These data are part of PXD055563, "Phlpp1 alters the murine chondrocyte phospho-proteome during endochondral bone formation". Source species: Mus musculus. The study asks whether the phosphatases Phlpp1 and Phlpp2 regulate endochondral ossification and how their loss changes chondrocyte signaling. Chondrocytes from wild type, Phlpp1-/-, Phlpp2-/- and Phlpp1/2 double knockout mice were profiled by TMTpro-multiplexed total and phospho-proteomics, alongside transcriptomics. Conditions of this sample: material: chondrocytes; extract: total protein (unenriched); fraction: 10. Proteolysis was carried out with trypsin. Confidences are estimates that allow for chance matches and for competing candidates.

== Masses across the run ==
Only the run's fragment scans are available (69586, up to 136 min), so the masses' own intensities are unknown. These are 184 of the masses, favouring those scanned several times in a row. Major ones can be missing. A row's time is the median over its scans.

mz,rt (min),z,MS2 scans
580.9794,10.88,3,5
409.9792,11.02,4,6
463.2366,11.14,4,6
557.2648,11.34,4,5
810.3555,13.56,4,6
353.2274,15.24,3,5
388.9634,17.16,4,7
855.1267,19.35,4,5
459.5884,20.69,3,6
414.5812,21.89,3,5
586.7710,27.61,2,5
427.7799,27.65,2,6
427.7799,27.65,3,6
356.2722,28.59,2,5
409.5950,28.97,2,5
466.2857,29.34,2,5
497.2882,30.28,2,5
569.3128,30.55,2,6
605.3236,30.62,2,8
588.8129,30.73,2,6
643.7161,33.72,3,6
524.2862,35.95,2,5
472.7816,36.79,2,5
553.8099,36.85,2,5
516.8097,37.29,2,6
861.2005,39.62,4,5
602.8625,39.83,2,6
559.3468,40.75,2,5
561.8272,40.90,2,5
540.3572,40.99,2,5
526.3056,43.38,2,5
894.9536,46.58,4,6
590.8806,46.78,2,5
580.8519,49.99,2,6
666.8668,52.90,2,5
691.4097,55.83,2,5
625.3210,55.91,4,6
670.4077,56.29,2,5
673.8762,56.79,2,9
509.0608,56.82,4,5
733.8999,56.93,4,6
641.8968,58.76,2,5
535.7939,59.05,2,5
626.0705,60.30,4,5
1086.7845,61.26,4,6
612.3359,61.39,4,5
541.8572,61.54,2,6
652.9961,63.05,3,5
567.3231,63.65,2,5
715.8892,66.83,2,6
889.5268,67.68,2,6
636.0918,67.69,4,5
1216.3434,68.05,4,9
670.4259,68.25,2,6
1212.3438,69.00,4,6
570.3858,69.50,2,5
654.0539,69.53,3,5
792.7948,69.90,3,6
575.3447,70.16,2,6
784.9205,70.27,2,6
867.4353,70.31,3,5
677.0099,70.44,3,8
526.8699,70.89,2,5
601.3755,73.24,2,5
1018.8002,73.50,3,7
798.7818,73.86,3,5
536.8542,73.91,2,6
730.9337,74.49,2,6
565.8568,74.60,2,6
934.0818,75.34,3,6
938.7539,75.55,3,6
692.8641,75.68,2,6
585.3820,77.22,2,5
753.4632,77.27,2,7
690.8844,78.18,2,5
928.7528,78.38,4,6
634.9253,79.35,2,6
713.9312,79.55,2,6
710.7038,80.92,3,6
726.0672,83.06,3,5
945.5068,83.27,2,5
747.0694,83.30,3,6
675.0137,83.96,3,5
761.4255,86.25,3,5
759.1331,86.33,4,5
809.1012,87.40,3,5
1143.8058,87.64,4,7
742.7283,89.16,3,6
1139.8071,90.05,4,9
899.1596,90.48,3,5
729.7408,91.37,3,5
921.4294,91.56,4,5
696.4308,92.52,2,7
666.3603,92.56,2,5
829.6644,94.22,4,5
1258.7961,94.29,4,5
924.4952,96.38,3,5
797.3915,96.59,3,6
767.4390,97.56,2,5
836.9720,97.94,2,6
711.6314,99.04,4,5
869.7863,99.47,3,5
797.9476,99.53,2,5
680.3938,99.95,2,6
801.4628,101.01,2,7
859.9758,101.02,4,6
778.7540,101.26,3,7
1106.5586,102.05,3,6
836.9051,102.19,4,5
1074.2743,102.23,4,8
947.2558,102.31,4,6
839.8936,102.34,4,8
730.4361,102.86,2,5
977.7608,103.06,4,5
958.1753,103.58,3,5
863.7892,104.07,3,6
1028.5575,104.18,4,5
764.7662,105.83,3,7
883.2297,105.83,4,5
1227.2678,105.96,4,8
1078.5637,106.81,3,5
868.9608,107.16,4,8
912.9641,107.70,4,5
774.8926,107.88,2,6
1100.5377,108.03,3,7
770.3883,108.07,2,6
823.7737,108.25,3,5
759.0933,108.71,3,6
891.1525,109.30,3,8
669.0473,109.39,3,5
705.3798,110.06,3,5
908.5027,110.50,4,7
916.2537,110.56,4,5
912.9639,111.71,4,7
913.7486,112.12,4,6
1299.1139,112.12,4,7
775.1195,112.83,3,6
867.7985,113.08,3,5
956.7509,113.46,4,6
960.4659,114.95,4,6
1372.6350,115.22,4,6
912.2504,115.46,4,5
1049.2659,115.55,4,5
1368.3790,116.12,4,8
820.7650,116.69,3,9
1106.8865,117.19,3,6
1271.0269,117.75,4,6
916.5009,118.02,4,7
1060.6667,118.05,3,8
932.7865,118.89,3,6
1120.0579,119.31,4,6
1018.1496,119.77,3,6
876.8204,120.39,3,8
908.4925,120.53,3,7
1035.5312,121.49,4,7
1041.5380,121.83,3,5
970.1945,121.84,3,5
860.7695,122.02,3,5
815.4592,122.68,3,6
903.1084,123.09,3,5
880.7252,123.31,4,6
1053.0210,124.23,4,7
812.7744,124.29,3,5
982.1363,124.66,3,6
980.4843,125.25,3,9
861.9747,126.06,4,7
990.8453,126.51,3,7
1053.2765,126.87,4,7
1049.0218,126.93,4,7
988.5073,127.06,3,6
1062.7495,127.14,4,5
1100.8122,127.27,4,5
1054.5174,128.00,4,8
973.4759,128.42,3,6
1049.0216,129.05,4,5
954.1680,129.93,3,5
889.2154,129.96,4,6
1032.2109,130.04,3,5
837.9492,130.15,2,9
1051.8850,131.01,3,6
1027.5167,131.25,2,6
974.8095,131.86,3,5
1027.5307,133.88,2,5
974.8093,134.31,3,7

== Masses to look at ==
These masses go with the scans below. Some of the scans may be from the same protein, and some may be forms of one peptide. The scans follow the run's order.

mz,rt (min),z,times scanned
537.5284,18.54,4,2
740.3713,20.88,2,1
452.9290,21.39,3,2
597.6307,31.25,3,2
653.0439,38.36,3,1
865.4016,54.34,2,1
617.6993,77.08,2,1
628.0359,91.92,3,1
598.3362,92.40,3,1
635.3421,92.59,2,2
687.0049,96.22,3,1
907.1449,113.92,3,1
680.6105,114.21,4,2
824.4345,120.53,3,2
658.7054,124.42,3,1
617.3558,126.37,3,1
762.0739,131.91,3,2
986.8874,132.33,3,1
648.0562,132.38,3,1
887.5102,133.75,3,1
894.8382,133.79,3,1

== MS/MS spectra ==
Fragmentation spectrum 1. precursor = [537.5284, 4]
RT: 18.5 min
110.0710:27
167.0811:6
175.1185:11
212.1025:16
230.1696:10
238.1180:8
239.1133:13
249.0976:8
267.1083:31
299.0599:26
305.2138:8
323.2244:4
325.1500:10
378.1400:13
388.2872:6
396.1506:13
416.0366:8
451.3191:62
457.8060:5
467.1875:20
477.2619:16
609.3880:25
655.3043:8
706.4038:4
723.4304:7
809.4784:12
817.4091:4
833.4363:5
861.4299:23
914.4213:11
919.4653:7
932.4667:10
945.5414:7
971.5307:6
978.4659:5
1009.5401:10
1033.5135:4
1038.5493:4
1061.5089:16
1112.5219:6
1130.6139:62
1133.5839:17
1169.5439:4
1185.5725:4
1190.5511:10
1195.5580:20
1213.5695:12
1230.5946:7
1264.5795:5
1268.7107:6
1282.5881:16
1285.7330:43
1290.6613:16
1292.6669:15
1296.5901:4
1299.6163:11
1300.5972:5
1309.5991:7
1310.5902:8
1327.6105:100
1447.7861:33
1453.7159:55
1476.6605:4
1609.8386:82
Interpretation: HEEAPGHRPTTNPNASK[TMTpro]
Chance of being right: 0.99
Assigned peaks:
451.3191 y1
609.3880 y3
723.4304 y4
267.1083 b2
396.1506 b3
467.1875 b4
914.4213 b8
1112.5219 b10
1213.5695 b11
1327.6105 b12
706.4038 y4-NH3
249.0976 b2-H2O
378.1400 b3-H2O
1195.5580 b11-H2O
1309.5991 b12-H2O
1310.5902 b12-NH3
655.3043 b12-H2O(2+)
239.1133 a2
1185.5725 a11
1299.6163 a12
110.0710 imm(H)
305.2138 cleaved tag

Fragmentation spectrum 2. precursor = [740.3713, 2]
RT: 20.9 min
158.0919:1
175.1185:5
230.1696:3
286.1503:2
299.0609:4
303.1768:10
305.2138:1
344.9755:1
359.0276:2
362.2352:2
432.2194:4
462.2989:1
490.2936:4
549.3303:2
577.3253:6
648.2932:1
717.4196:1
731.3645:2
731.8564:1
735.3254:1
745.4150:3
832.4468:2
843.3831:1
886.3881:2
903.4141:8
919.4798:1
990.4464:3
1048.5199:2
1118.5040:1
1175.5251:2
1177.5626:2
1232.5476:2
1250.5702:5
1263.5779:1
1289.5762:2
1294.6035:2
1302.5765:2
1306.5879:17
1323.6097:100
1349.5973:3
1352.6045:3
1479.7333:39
Interpretation: [TMTpro]-GQSPASSEEQR
Chance of being right: 0.99
Assigned peaks:
175.1185 y1
303.1768 y2
432.2194 y3
648.2932 y5
735.3254 y6
903.4141 y8
990.4464 y9
1118.5040 y10
362.2352 b1
490.2936 b2
577.3253 b3
745.4150 b5
832.4468 b6
919.4798 b7
1048.5199 b8
1177.5626 b9
158.0919 y1-NH3
286.1503 y2-NH3
886.3881 y8-NH3
462.2989 a2
549.3303 a3
717.4196 a5
731.3645 p-H2O(2+)
731.8564 p-NH3(2+)
1479.7333 p
305.2138 cleaved tag

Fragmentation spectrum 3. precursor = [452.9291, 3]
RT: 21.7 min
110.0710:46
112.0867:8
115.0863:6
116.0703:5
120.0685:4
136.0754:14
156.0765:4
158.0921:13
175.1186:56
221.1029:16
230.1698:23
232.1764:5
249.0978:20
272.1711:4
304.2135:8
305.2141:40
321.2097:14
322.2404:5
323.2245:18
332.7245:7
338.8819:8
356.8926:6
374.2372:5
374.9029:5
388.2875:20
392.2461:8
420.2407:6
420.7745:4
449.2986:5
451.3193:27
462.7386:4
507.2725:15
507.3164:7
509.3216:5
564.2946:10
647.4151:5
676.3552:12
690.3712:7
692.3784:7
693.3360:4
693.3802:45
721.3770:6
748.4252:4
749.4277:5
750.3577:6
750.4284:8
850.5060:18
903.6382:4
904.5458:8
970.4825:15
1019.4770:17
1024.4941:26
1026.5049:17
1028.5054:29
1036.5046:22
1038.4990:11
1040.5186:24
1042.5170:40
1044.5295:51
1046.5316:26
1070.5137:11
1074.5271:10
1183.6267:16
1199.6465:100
Interpretation: [TMTpro]-SDGEGK[TMTpro]R
Chance of being right: 0.90
Assigned peaks:
175.1186 y1
304.2135 y2(2+)
332.7245 y3(2+)
850.5060 y5
392.2461 b1
507.2725 b2
564.2946 b3
693.3360 b4
750.3577 b5
158.0921 y1-NH3
647.4151 y3-NH3
112.0867 imm(R-NH3)
305.2141 cleaved tag

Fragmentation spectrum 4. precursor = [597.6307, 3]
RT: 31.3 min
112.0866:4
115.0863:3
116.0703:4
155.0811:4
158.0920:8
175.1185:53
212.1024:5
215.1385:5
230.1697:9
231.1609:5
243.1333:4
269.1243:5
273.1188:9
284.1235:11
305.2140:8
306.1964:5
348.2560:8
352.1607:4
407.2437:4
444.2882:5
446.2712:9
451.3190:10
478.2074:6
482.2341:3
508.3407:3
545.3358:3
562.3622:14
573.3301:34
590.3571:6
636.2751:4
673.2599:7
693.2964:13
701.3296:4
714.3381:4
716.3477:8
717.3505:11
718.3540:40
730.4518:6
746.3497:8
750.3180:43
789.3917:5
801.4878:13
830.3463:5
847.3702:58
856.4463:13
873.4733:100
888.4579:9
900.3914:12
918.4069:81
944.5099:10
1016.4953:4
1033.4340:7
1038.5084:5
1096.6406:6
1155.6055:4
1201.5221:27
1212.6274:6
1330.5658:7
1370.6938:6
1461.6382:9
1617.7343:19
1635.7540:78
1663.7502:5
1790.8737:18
Interpretation: [TMTpro]-REPADAPGGGTGMDR
Chance of being right: 0.99
Assigned peaks:
175.1185 y1
478.2074 y4
636.2751 y6
693.2964 y7
750.3180 y8
847.3702 y9
918.4069 y10
1033.4340 y11
1201.5221 y13
1330.5658 y14
231.1609 b1(2+)
590.3571 b2
873.4733 b5
944.5099 b6
1155.6055 b9
1212.6274 b10
1370.6938 b12
158.0920 y1-NH3
273.1188 y2-NH3
830.3463 y9-NH3
900.3914 y10-H2O
573.3301 b2-NH3
856.4463 b5-NH3
562.3622 a2
1790.8737 p
155.0811 int. PG
212.1024 int. PGG
269.1243 int. PGGG
284.1235 int. PAD
112.0866 imm(R-NH3)
305.2140 cleaved tag

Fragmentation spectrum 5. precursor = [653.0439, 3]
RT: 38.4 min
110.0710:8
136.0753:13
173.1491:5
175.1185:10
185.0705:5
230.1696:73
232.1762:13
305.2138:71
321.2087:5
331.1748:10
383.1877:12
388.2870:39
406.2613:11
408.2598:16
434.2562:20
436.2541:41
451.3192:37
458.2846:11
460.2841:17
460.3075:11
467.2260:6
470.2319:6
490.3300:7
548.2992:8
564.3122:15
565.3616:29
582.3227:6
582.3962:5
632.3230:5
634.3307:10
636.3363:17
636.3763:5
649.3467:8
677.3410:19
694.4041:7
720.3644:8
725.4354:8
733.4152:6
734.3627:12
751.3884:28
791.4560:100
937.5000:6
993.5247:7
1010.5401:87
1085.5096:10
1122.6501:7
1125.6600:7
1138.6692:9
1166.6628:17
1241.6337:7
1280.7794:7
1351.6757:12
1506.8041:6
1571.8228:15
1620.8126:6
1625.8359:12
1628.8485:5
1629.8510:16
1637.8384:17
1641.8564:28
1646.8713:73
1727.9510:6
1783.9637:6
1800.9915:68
Interpretation: [TMTpro]-ENEGK[TMTpro]PENK[TMTpro]
Chance of being right: 0.99
Assigned peaks:
451.3192 y1
565.3616 y2
694.4041 y3
791.4560 y4
1280.7794 y6
434.2562 b1
548.2992 b2
677.3410 b3
734.3627 b4
1166.6628 b5
1506.8041 b8
406.2613 a1
649.3467 a3
1138.6692 a5
733.4152 int. NEGK[TMTpro]
305.2138 cleaved tag

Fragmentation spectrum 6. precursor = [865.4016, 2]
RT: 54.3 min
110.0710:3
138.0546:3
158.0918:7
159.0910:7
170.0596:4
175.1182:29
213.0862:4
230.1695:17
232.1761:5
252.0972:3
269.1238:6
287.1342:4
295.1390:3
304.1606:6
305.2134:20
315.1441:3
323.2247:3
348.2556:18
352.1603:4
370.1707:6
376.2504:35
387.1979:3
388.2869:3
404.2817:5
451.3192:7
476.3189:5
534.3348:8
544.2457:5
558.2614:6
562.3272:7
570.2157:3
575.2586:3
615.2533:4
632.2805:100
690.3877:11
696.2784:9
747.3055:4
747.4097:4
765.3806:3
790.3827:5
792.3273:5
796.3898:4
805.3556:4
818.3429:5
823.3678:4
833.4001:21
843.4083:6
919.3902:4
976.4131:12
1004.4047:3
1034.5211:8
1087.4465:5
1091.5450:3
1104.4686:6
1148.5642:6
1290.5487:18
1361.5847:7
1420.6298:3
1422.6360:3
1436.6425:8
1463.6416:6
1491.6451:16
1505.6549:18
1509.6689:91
Interpretation: [TMTpro]-AWQGTADGGM[Oxidation]MER
Chance of being right: 0.55
Runners-up: [TMTpro]-AWQGTADGGMM[Oxidation]ER [0.45]
The fragments leave the site open.
Assigned peaks, assuming the first:
175.1182 y1
304.1606 y2
696.2784 y6
376.2504 b1
562.3272 b2
690.3877 b3
747.4097 b4
1034.5211 b7
1091.5450 b8
1148.5642 b9
158.0918 y1-NH3
287.1342 y2-NH3
575.2586 y5-CH4SO
632.2805 y6-CH4SO
747.3055 y7-CH4SO
818.3429 y8-CH4SO
919.3902 y9-CH4SO
976.4131 y10-CH4SO
1104.4686 y11-CH4SO
1290.5487 y12-CH4SO
348.2556 a1
534.3348 a2
833.4001 p-CH4SO(2+)
159.0910 imm(W)
305.2134 cleaved tag

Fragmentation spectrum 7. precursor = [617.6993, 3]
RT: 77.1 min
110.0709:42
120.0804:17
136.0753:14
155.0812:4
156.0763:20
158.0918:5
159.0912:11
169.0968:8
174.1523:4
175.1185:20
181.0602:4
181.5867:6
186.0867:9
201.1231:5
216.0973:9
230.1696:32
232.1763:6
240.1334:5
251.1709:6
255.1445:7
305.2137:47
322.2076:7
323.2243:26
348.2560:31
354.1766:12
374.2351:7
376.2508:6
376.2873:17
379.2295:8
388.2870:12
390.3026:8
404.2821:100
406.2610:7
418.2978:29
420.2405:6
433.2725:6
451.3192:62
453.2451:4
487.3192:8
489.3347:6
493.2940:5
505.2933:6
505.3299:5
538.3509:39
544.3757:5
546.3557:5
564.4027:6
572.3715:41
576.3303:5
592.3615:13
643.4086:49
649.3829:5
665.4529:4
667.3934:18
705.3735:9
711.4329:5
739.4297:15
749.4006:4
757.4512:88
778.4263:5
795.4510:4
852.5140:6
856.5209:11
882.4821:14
Interpretation: [TMTpro]-VPAANVLSQESK[TMTpro]
Chance of being right: 0.99
Assigned peaks:
451.3192 y1
538.3509 y2
667.3934 y3
795.4510 y4
882.4821 y5
404.2821 b1
572.3715 b3
643.4086 b4
757.4512 b5
856.5209 b6
649.3829 y3-H2O
778.4263 y4-NH3
376.2873 a1
544.3757 a3
158.0918 int. AN-CO
169.0968 int. PA
186.0867 int. AN
201.1231 int. LS
216.0973 int. SQ
240.1334 int. PAA
354.1766 int. PAAN
453.2451 int. PAANV
305.2137 cleaved tag

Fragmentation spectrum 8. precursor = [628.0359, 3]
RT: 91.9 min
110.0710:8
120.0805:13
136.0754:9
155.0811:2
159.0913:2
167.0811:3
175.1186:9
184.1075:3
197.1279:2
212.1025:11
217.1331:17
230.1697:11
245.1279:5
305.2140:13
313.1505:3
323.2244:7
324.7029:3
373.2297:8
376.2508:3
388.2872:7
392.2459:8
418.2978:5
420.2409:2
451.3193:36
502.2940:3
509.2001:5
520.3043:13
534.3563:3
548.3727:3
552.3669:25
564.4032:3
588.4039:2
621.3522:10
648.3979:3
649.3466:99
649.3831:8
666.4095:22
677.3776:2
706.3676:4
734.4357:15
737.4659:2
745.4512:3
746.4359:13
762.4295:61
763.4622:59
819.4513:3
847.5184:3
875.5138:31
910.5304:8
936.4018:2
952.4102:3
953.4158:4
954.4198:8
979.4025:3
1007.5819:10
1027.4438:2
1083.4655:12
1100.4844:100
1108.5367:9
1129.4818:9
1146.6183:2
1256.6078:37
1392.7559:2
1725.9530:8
Interpretation: [TMTpro]-SQEIIPFPNTK[TMTpro]
Chance of being right: 0.99
Assigned peaks:
451.3193 y1
552.3669 y2
666.4095 y3
763.4622 y4
910.5304 y5
1007.5819 y6
392.2459 b1
520.3043 b2
649.3466 b3
762.4295 b4
875.5138 b5
534.3563 y2-H2O
648.3979 y3-H2O
649.3831 y3-NH3
324.7029 y3-H2O(2+)
745.4512 y4-H2O
746.4359 y4-NH3
373.2297 y4-H2O(2+)
502.2940 b2-H2O
621.3522 a3
734.4357 a4
847.5184 a5
184.1075 int. PN-CO
212.1025 int. PN
217.1331 int. PF-CO
245.1279 int. PF
313.1505 int. PNT
120.0805 imm(F)
305.2140 cleaved tag

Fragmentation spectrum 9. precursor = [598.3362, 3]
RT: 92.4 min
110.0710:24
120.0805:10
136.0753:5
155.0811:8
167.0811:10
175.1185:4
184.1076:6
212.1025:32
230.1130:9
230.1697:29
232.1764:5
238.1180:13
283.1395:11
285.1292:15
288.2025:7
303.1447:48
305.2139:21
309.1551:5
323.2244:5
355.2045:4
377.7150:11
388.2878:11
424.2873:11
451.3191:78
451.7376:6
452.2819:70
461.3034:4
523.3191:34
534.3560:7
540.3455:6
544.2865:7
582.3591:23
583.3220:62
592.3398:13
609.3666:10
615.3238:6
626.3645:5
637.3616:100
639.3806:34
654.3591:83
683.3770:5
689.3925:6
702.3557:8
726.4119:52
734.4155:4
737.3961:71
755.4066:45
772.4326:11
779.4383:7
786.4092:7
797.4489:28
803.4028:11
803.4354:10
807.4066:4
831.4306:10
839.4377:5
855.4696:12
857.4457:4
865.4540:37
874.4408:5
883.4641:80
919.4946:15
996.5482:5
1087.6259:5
Interpretation: [TMTpro]-FMATQIASGMK[TMTpro]
Chance of being right: 0.99
Assigned peaks:
451.3191 y1
582.3591 y2
639.3806 y3
726.4119 y4
797.4489 y5
452.2819 b1
583.3220 b2
654.3591 b3
755.4066 b4
883.4641 b5
996.5482 b6
779.4383 y5-H2O
737.3961 b4-H2O
865.4540 b5-H2O
424.2873 a1
626.3645 a3
855.4696 a5
212.1025 int. TQ-H2O
230.1130 int. TQ
120.0805 imm(F)
305.2139 cleaved tag

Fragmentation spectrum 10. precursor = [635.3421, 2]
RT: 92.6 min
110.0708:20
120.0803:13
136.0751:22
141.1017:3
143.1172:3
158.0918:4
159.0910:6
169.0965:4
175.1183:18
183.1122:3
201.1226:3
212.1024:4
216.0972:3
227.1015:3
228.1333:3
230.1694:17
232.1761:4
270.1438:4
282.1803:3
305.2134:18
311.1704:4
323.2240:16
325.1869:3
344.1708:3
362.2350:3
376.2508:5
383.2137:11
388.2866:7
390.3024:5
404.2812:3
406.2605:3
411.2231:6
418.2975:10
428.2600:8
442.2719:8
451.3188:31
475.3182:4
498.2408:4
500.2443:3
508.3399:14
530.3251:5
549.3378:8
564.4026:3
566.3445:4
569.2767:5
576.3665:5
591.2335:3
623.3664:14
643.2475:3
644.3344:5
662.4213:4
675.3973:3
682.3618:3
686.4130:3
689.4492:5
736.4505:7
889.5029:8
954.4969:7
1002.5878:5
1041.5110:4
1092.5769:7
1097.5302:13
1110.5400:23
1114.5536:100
Interpretation: [TMTpro]-LMLSC[Carbamidomethyl]WR
Chance of being right: 0.75
Runners-up: anything else [0.25]
Assigned peaks:
175.1183 y1
418.2975 b1
549.3378 b2
662.4213 b3
158.0918 y1-NH3
344.1708 y2-NH3
591.2335 y4-NH3
390.3024 a1
159.0910 imm(W)
305.2134 cleaved tag

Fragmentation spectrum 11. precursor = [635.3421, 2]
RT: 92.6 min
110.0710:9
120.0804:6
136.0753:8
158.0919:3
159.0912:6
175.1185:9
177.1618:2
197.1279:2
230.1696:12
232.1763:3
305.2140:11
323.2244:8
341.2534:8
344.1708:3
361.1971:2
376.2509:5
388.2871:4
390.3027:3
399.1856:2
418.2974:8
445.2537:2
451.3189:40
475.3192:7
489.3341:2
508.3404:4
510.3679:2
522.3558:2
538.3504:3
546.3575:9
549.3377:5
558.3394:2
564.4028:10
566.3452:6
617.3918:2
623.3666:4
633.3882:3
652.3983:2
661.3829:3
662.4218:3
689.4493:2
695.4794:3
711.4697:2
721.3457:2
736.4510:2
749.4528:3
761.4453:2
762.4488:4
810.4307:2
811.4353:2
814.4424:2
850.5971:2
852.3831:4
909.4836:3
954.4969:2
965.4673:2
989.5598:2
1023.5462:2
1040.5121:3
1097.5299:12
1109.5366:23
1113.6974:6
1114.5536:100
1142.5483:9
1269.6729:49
Interpretation: [TMTpro]-LMLSC[Carbamidomethyl]WR
Chance of being right: 0.90
Assigned peaks:
175.1185 y1
361.1971 y2
721.3457 y5
852.3831 y6
418.2974 b1
549.3377 b2
662.4218 b3
749.4528 b4
909.4836 b5
158.0919 y1-NH3
344.1708 y2-NH3
390.3027 a1
1269.6729 p
159.0912 imm(W)
305.2140 cleaved tag

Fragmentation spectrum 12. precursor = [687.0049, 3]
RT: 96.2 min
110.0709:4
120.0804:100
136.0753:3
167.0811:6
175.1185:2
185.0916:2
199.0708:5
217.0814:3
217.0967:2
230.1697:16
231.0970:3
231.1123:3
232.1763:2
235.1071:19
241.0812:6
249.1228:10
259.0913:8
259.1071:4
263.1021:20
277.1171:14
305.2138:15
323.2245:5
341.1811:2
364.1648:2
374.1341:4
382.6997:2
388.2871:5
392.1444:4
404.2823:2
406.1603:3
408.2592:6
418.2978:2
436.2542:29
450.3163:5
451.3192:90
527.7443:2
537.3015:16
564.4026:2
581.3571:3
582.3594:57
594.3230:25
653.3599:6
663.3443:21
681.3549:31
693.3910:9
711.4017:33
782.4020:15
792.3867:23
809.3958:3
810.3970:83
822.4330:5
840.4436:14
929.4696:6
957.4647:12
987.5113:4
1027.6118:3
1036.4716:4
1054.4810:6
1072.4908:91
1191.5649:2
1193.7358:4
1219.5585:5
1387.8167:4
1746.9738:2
Interpretation: [TMTpro]-MTGSEFDFEEMK[TMTpro]
Chance of being right: 0.99
Assigned peaks:
451.3192 y1
582.3594 y2
711.4017 y3
840.4436 y4
987.5113 y5
436.2542 b1
537.3015 b2
594.3230 b3
681.3549 b4
810.3970 b5
957.4647 b6
1072.4908 b7
1219.5585 b8
693.3910 y3-H2O
822.4330 y4-H2O
663.3443 b4-H2O
792.3867 b5-H2O
1054.4810 b7-H2O
408.2592 a1
653.3599 a4
782.4020 a5
929.4696 a6
1191.5649 a8
199.0708 int. SE-H2O
217.0814 int. SE
231.0970 int. EE-CO
235.1071 int. FD-CO
241.0812 int. EE-H2O
249.1228 int. EF-CO
259.0913 int. EE
259.1071 int. EF-H2O
263.1021 int. FD
277.1171 int. EF
374.1341 int. EFD-H2O
392.1444 int. EFD
406.1603 int. FEE
120.0804 imm(F)
305.2138 cleaved tag

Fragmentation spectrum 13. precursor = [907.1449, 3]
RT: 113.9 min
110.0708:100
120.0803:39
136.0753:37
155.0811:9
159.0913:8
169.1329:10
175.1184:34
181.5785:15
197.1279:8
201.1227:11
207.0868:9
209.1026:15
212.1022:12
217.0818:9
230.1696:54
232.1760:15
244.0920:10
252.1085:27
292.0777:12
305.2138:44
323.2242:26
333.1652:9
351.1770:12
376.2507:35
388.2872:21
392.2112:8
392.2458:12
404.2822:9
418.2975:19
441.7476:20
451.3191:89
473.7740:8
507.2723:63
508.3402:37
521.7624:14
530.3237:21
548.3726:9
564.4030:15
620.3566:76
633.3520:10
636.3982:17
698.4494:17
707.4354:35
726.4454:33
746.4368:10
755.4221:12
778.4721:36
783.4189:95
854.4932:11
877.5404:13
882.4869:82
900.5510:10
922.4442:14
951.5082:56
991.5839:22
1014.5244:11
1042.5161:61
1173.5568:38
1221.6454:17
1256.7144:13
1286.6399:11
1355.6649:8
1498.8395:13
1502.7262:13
Interpretation: [TMTpro]-SDIYVC[Carbamidomethyl]MISFAHNVAAQGK[TMTpro]
Chance of being right: 0.99
Assigned peaks:
451.3191 y1
508.3402 y2
636.3982 y3
707.4354 y4
778.4721 y5
877.5404 y6
991.5839 y7
392.2458 b1
507.2723 b2
620.3566 b3
783.4189 b4
882.4869 b5
1042.5161 b6
1173.5568 b7
1286.6399 b8
1355.6649 b9-H2O
1502.7262 b10-H2O
755.4221 a4
854.4932 a5
1014.5244 a6
201.1227 int. IS
209.1026 int. AH
252.1085 int. HN
292.0777 int. C[Carbamidomethyl]M
351.1770 int. HNV
110.0708 imm(H)
120.0803 imm(F)
136.0753 imm(Y)
305.2138 cleaved tag

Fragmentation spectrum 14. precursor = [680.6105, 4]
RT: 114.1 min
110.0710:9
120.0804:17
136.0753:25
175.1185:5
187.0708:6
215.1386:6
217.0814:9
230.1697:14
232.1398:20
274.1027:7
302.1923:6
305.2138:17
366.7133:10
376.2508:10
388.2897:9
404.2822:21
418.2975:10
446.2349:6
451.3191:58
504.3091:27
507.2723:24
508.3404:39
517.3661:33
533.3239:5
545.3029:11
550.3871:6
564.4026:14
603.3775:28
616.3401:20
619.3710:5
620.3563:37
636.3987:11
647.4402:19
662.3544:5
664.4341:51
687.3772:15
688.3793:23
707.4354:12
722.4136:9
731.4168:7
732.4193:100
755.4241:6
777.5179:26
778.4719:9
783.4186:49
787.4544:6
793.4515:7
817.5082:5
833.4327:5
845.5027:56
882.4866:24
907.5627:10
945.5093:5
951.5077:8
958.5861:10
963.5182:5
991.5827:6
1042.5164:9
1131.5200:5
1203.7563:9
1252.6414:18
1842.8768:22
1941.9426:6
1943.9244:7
Same neutral mass as scan 13, at another charge and at about the same time. Shared peaks include scan 13's b5, b6, y1, y2, y3, y4, y5 and y7.
Interpretation: [TMTpro]-SDIYVC[Carbamidomethyl]MISFAHNVAAQGK[TMTpro]
Chance of being right: 0.99
Assigned peaks:
451.3191 y1
508.3404 y2
636.3987 y3
707.4354 y4
778.4719 y5
991.5827 y7
507.2723 b2
620.3563 b3
783.4186 b4
882.4866 b5
1042.5164 b6
1842.8768 b13
1941.9426 b14
619.3710 y3-NH3
755.4241 a4
110.0710 imm(H)
120.0804 imm(F)
136.0753 imm(Y)
305.2138 cleaved tag
Another precursor seems to contribute: [TMTpro]-VIFLEDDDVAAVVDGR, 3+, precursor 679.70. Ions: y1 175.1185, y2 232.1398, y4 446.2349, b2 517.3661, y5 545.3029, y6 616.3401, b3 664.4341, y7 687.3772, b4 777.5179, y11 1131.5200

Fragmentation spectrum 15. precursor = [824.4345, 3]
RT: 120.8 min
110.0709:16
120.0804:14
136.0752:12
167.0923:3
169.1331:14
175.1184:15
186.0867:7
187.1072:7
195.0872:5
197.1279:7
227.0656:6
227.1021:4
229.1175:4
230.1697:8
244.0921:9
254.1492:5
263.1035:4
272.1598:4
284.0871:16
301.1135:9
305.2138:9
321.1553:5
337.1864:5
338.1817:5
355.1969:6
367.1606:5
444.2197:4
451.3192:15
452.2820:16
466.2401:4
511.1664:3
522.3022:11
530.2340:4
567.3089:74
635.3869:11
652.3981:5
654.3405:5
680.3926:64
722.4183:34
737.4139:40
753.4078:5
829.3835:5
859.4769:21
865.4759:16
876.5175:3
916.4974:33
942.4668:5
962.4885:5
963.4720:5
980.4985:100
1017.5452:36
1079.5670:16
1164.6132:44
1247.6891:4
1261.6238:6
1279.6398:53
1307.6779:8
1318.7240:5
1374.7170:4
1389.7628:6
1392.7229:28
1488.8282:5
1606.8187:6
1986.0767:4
Interpretation: [TMTpro]-FDLGQDVIDFTGHSLALYR
Chance of being right: 0.99
Assigned peaks:
175.1184 y1
338.1817 y2
522.3022 y4
635.3869 y5
722.4183 y6
859.4769 y7
916.4974 y8
1017.5452 y9
1164.6132 y10
1279.6398 y11
1392.7229 y12
1606.8187 y14
452.2820 b1
567.3089 b2
680.3926 b3
737.4139 b4
865.4759 b5
980.4985 b6
1079.5670 b7
1307.6779 b9
321.1553 y2-NH3
1261.6238 y11-H2O
1374.7170 y12-H2O
962.4885 b6-H2O
963.4720 b6-NH3
652.3981 a3
167.0923 int. GH-CO
186.0867 int. GQ
195.0872 int. GH
229.1175 int. DL
244.0921 int. QD
254.1492 int. SLA-H2O
263.1035 int. DF
272.1598 int. SLA
301.1135 int. GQD
110.0709 imm(H)
120.0804 imm(F)
136.0752 imm(Y)
305.2138 cleaved tag

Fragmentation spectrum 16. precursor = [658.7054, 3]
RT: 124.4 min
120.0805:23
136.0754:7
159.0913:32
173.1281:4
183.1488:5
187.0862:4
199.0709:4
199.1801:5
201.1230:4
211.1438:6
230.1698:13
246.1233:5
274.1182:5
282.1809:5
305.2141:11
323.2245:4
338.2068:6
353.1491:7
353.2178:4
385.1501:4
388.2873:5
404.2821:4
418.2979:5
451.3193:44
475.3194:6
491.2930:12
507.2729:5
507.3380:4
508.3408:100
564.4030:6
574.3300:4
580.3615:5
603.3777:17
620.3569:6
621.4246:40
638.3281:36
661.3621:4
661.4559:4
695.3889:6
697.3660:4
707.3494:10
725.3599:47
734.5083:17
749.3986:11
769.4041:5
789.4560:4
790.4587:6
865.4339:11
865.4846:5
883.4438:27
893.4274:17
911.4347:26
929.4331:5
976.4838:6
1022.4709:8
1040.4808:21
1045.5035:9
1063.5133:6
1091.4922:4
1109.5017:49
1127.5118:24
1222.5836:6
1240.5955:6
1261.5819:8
Interpretation: [TMTpro]-WM[Oxidation]SWESILLGK[TMTpro]
Chance of being right: 0.99
Assigned peaks:
451.3193 y1
508.3408 y2
621.4246 y3
734.5083 y4
491.2930 b1
638.3281 b2
725.3599 b3
911.4347 b4
1040.4808 b5
1127.5118 b6
1240.5955 b7
574.3300 b2-CH4SO
661.3621 b3-CH4SO
707.3494 b3-H2O
893.4274 b4-H2O
976.4838 b5-CH4SO
1022.4709 b5-H2O
1063.5133 b6-CH4SO
1109.5017 b6-H2O
1222.5836 b7-H2O
697.3660 a3
883.4438 a4
173.1281 int. SI-CO
201.1230 int. SI
246.1233 int. SW-CO
274.1182 int. SW
159.0913 imm(W)
305.2141 cleaved tag

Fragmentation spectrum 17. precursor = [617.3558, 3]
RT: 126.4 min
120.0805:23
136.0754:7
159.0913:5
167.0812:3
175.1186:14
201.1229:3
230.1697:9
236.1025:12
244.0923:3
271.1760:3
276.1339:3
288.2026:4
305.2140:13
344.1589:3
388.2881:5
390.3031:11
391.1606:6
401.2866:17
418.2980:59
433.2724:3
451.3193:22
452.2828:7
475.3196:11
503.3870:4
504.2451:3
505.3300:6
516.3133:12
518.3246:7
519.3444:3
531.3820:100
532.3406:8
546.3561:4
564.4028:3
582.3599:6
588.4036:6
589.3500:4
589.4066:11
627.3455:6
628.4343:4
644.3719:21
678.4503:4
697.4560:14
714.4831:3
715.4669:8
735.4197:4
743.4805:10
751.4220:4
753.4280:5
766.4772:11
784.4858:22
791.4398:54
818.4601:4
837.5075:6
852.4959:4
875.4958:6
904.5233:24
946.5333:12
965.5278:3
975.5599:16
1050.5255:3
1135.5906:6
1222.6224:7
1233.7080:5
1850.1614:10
Interpretation: [TMTpro]-LLPSC[Carbamidomethyl]ALFQDLLR
Chance of being right: 0.99
Assigned peaks:
175.1186 y1
288.2026 y2
401.2866 y3
516.3133 y4
644.3719 y5
791.4398 y6
904.5233 y7
975.5599 y8
1135.5906 y9
1222.6224 y10
418.2980 b1
531.3820 b2
628.4343 b3
715.4669 b4
875.4958 b5
946.5333 b6
271.1760 y2-NH3
627.3455 y5-NH3
697.4560 b4-H2O
390.3031 a1
503.3870 a2
244.0923 int. QD
276.1339 int. FQ
391.1606 int. FQD
504.2451 int. LFQD
120.0805 imm(F)
305.2140 cleaved tag

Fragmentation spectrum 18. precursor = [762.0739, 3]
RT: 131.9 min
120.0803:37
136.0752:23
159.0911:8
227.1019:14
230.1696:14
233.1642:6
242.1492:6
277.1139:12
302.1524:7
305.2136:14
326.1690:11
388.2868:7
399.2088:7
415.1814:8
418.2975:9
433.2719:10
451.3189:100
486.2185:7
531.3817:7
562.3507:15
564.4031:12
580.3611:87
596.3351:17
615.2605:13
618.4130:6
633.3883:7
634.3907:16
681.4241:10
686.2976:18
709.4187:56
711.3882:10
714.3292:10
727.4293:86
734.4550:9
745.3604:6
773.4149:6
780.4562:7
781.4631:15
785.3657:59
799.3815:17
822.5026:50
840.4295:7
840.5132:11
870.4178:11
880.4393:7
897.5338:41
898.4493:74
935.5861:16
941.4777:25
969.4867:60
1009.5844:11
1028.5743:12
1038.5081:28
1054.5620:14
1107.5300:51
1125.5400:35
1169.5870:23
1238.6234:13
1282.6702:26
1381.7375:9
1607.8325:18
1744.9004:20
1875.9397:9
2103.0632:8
Interpretation: VPSTEAEALASSLMGLFEK[TMTpro]
Chance of being right: 0.99
Assigned peaks:
451.3189 y1
580.3611 y2
727.4293 y3
840.5132 y4
897.5338 y5
1028.5743 y6
714.3292 b7
785.3657 b8
898.4493 b9
969.4867 b10
562.3507 y2-H2O
709.4187 y3-H2O
822.5026 y4-H2O
880.4393 b9-H2O
1038.5081 b11-H2O
1125.5400 b12-H2O
1238.6234 b13-H2O
302.1524 int. LMG
415.1814 int. PSTE
486.2185 int. PSTEA
615.2605 int. PSTEAE
120.0803 imm(F)
305.2136 cleaved tag

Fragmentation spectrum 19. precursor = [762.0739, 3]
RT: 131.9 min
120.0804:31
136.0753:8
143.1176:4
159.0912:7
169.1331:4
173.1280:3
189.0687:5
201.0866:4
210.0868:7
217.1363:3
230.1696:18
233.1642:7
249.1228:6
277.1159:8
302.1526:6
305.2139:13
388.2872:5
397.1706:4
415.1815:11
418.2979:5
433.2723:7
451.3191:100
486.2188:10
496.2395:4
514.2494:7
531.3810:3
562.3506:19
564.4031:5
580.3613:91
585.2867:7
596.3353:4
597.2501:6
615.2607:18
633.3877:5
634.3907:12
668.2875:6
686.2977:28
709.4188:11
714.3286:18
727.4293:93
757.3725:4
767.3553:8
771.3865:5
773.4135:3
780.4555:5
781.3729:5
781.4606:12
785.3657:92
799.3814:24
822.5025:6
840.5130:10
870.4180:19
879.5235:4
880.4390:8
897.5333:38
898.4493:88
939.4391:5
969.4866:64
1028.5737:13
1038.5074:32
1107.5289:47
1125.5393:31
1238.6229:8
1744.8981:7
Same precursor as scan 18 and at about the same time. The peaks in common include scan 18's b9, b10, y1, y2, y3, y4, y5 and y6.
Interpretation: VPSTEAEALASSLMGLFEK[TMTpro]
Chance of being right: 0.99
Assigned peaks:
451.3191 y1
580.3613 y2
727.4293 y3
840.5130 y4
897.5333 y5
1028.5737 y6
514.2494 b5
585.2867 b6
714.3286 b7
785.3657 b8
898.4493 b9
969.4866 b10
562.3506 y2-H2O
709.4188 y3-H2O
822.5025 y4-H2O
879.5235 y5-H2O
496.2395 b5-H2O
767.3553 b8-H2O
880.4390 b9-H2O
1038.5074 b11-H2O
1125.5393 b12-H2O
1238.6229 b13-H2O
169.1331 a2
757.3725 a8
189.0687 int. MG
201.0866 int. EA
249.1228 int. FE-CO
277.1159 int. FE
302.1526 int. LMG
415.1815 int. PSTE
486.2188 int. PSTEA
615.2607 int. PSTEAE
120.0804 imm(F)
305.2139 cleaved tag

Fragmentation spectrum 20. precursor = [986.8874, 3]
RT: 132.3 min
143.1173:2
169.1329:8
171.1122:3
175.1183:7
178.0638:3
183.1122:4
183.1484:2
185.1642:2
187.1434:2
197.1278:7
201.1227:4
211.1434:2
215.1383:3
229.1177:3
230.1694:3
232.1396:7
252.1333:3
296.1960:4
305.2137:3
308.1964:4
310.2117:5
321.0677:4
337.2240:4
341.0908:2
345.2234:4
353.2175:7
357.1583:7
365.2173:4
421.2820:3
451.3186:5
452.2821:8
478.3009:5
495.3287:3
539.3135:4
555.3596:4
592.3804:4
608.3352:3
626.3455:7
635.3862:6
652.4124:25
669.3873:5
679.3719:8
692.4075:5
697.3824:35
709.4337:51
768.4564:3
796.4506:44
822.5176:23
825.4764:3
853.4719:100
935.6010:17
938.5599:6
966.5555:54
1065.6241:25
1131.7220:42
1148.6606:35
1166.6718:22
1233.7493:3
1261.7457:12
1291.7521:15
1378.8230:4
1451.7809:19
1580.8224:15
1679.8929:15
Interpretation: [TMTpro]-FSSAVGLVTIVEC[Carbamidomethyl]C[Carbamidomethyl]PVLLGPPLLGR
Chance of being right: 0.99
Assigned peaks:
175.1183 y1
232.1396 y2
345.2234 y3
555.3596 y5
652.4124 y6
709.4337 y7
822.5176 y8
935.6010 y9
1131.7220 y11
1291.7521 y12
1451.7809 y13
1580.8224 y14
1679.8929 y15
452.2821 b1
539.3135 b2
626.3455 b3
697.3824 b4
796.4506 b5
853.4719 b6
966.5555 b7
1065.6241 b8
1166.6718 b9
1378.8230 b11
635.3862 y6-NH3
692.4075 y7-NH3
608.3352 b3-H2O
679.3719 b4-H2O
1148.6606 b9-H2O
1261.7457 b10-H2O
669.3873 a4
768.4564 a5
825.4764 a6
938.5599 a7
143.1173 int. AV-CO
169.1329 int. PV-CO
171.1122 int. AV
183.1122 int. VT-H2O
183.1484 int. PL-CO
187.1434 int. TI-CO
197.1278 int. PV
201.1227 int. VT
211.1434 int. PL
215.1383 int. TI
229.1177 int. VE
252.1333 int. GPP
308.1964 int. PPL
310.2117 int. PVL
321.0677 int. C[Carbamidomethyl]C[Carbamidomethyl]
357.1583 int. C[Carbamidomethyl]PV
365.2173 int. LGPP
421.2820 int. PPLL
478.3009 int. PPLLG
305.2137 cleaved tag

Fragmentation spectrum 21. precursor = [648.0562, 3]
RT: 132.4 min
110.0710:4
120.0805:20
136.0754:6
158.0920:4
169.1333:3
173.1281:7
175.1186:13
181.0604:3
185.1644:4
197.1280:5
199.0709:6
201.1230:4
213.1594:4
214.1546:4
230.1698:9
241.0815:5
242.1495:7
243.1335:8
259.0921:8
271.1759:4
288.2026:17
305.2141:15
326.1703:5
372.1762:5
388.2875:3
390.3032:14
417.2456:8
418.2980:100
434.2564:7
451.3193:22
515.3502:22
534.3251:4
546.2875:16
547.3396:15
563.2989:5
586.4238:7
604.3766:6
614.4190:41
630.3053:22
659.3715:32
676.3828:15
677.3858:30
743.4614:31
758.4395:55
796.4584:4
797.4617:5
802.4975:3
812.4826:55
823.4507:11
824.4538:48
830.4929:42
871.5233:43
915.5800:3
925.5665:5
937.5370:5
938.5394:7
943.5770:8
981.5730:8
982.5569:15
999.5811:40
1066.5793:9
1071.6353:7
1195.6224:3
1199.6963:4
Interpretation: [TMTpro]-LPVESIQIVLEELR
Chance of being right: 0.99
Assigned peaks:
175.1186 y1
288.2026 y2
417.2456 y3
546.2875 y4
659.3715 y5
758.4395 y6
871.5233 y7
999.5811 y8
1199.6963 y10
418.2980 b1
515.3502 b2
614.4190 b3
743.4614 b4
830.4929 b5
943.5770 b6
1071.6353 b7
158.0920 y1-NH3
271.1759 y2-NH3
981.5730 y8-H2O
982.5569 y8-NH3
812.4826 b5-H2O
925.5665 b6-H2O
390.3032 a1
586.4238 a3
802.4975 a5
915.5800 a6
169.1333 int. PV-CO
173.1281 int. SI-CO
185.1644 int. IV-CO
197.1280 int. PV
201.1230 int. SI
213.1594 int. IV
214.1546 int. IQ-CO
241.0815 int. EE-H2O
242.1495 int. IQ
243.1335 int. LE
259.0921 int. EE
326.1703 int. PVE
372.1762 int. LEE
305.2141 cleaved tag

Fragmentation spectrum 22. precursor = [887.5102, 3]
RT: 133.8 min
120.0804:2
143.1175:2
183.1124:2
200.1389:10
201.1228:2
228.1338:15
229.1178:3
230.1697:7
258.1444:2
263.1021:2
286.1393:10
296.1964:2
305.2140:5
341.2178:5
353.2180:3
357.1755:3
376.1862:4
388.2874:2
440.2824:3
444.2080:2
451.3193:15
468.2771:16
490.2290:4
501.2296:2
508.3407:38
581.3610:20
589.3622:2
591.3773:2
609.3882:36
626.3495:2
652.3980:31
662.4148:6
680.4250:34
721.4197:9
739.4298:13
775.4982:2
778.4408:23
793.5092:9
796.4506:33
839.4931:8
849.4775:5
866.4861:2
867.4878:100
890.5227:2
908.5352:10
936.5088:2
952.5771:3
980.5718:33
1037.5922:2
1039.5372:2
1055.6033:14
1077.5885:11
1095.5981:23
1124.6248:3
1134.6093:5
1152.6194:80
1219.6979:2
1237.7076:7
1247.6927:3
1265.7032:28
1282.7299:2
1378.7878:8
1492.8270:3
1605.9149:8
Interpretation: [TMTpro]-YLASGAIDGIINIFDIATGK[TMTpro]
Chance of being right: 0.99
Assigned peaks:
451.3193 y1
508.3407 y2
609.3882 y3
680.4250 y4
793.5092 y5
908.5352 y6
1055.6033 y7
1282.7299 y9
468.2771 b1
581.3610 b2
652.3980 b3
739.4298 b4
796.4506 b5
867.4878 b6
980.5718 b7
1095.5981 b8
1152.6194 b9
1265.7032 b10
1378.7878 b11
1492.8270 b12
1605.9149 b13
591.3773 y3-H2O
662.4148 y4-H2O
775.4982 y5-H2O
890.5227 y6-H2O
1037.5922 y7-H2O
721.4197 b4-H2O
778.4408 b5-H2O
849.4775 b6-H2O
1077.5885 b8-H2O
1134.6093 b9-H2O
1247.6927 b10-H2O
440.2824 a1
839.4931 a6
952.5771 a7
1124.6248 a9
1237.7076 a10
200.1389 int. IN-CO
201.1228 int. ID-CO
228.1338 int. IN
229.1178 int. ID
263.1021 int. FD
286.1393 int. IDG
341.2178 int. IIN
357.1755 int. GAID
376.1862 int. IFD
490.2290 int. NIFD
120.0804 imm(F)
305.2140 cleaved tag

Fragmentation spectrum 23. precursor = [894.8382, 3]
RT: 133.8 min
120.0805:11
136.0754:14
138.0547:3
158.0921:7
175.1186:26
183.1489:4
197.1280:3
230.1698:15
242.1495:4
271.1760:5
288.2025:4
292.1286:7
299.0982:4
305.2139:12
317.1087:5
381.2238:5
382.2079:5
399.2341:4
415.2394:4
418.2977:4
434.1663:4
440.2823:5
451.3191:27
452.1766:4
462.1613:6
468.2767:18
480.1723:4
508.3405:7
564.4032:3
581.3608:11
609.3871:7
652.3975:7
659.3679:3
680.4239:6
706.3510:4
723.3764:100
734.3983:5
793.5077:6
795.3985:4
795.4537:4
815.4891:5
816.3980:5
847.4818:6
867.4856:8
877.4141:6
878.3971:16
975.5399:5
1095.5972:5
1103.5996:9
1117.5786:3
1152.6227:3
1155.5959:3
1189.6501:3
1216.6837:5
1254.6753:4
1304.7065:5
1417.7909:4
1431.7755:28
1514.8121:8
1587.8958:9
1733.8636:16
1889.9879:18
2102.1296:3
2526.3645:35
Against scan 22, this peptide measures about 21.98 Da heavier. Recurring here: that scan's b6, b8, b9, y1, y2, y3, y4 and y5. Moved by the same mass: scan 22's y9 to 1304.7065.
Interpretation: [TMTpro]-YLASGAIDGIINIFDIATGK[TMTpro] with a sodium ion in place of a proton (+21.982 Da); the site is not settled
Chance of being right: 0.90
Assigned peaks:
451.3191 y1
508.3405 y2
609.3871 y3
680.4239 y4
793.5077 y5
1304.7065 y9
1417.7909 y10
1587.8958 y12
2102.1296 y18
468.2767 b1
581.3608 b2
652.3975 b3
867.4856 b6
1095.5972 b8
1152.6227 b9
1889.9879 b15
440.2823 a1
242.1495 int. GAI
120.0805 imm(F)
136.0754 imm(Y)
305.2139 cleaved tag

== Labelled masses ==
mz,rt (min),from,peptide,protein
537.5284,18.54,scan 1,HEEAPGHRPTTNPNASK[TMTpro],Csrp1
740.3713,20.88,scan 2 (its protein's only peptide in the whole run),[TMTpro]-GQSPASSEEQR,Polr2m (rests on one peptide)
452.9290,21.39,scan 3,[TMTpro]-SDGEGK[TMTpro]R,Tceal5 (or a close relative)
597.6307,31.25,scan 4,[TMTpro]-REPADAPGGGTGMDR,Safb
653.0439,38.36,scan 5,[TMTpro]-ENEGK[TMTpro]PENK[TMTpro],Tceal5
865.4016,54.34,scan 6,[TMTpro]-AWQGTADGGM[Oxidation]MER (site uncertain),Safb
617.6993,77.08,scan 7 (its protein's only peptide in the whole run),[TMTpro]-VPAANVLSQESK[TMTpro],Ivd (rests on one peptide)
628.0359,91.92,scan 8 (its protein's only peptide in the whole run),[TMTpro]-SQEIIPFPNTK[TMTpro],Tdp2 (rests on one peptide)
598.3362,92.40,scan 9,[TMTpro]-FMATQIASGMK[TMTpro],Ddr2
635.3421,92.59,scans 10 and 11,[TMTpro]-LMLSC[Carbamidomethyl]WR,Ddr2
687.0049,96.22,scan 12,[TMTpro]-MTGSEFDFEEMK[TMTpro],Gdi2
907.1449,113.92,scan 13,[TMTpro]-SDIYVC[Carbamidomethyl]MISFAHNVAAQGK[TMTpro],Gdi2
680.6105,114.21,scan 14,[TMTpro]-SDIYVC[Carbamidomethyl]MISFAHNVAAQGK[TMTpro],Gdi2
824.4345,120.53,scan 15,[TMTpro]-FDLGQDVIDFTGHSLALYR,Gdi2
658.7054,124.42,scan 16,[TMTpro]-WM[Oxidation]SWESILLGK[TMTpro],Ddr2
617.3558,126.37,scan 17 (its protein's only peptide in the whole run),[TMTpro]-LLPSC[Carbamidomethyl]ALFQDLLR,Srd5a3 (rests on one peptide)
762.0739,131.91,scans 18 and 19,VPSTEAEALASSLMGLFEK[TMTpro],Gdi2
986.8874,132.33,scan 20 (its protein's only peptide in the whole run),[TMTpro]-FSSAVGLVTIVEC[Carbamidomethyl]C[Carbamidomethyl]PVLLGPPLLGR,Slc16a1 (rests on one peptide)
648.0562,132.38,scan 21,[TMTpro]-LPVESIQIVLEELR,Vps25
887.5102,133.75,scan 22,[TMTpro]-YLASGAIDGIINIFDIATGK[TMTpro],Skic8
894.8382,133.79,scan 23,[TMTpro]-YLASGAIDGIINIFDIATGK[TMTpro] with a sodium ion in place of a proton (+21.982 Da); the site is not settled,Skic8

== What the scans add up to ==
- Scans 3 and 5: 2 peptides of Transcription elongation factor A protein-like 5 (Tceal5, Q8CCT4). These scans cover residues 7-15 and 71-77 of its 200 residues. 1 of the peptides could also come from a close relative.
- Scans 4 and 6: 2 peptides of Scaffold attachment factor B1 (Safb, D3YXK2). These scans cover residues 317-331 and 854-866 of its 937 residues.
- Scans 9, 11 and 16: 3 peptides of Discoidin domain-containing receptor 2 (Ddr2, Q62371). These scans cover residues 688-698, 752-762 and 826-832 of its 854 residues. Scan 10 may belong here too.
- Scans 12, 13, 14, 15, 18 and 19: 4 peptides of Rab GDP dissociation inhibitor beta (Gdi2, Q61598). These scans cover residues 119-137, 175-193, 330-348 and 424-435 of its 445 residues.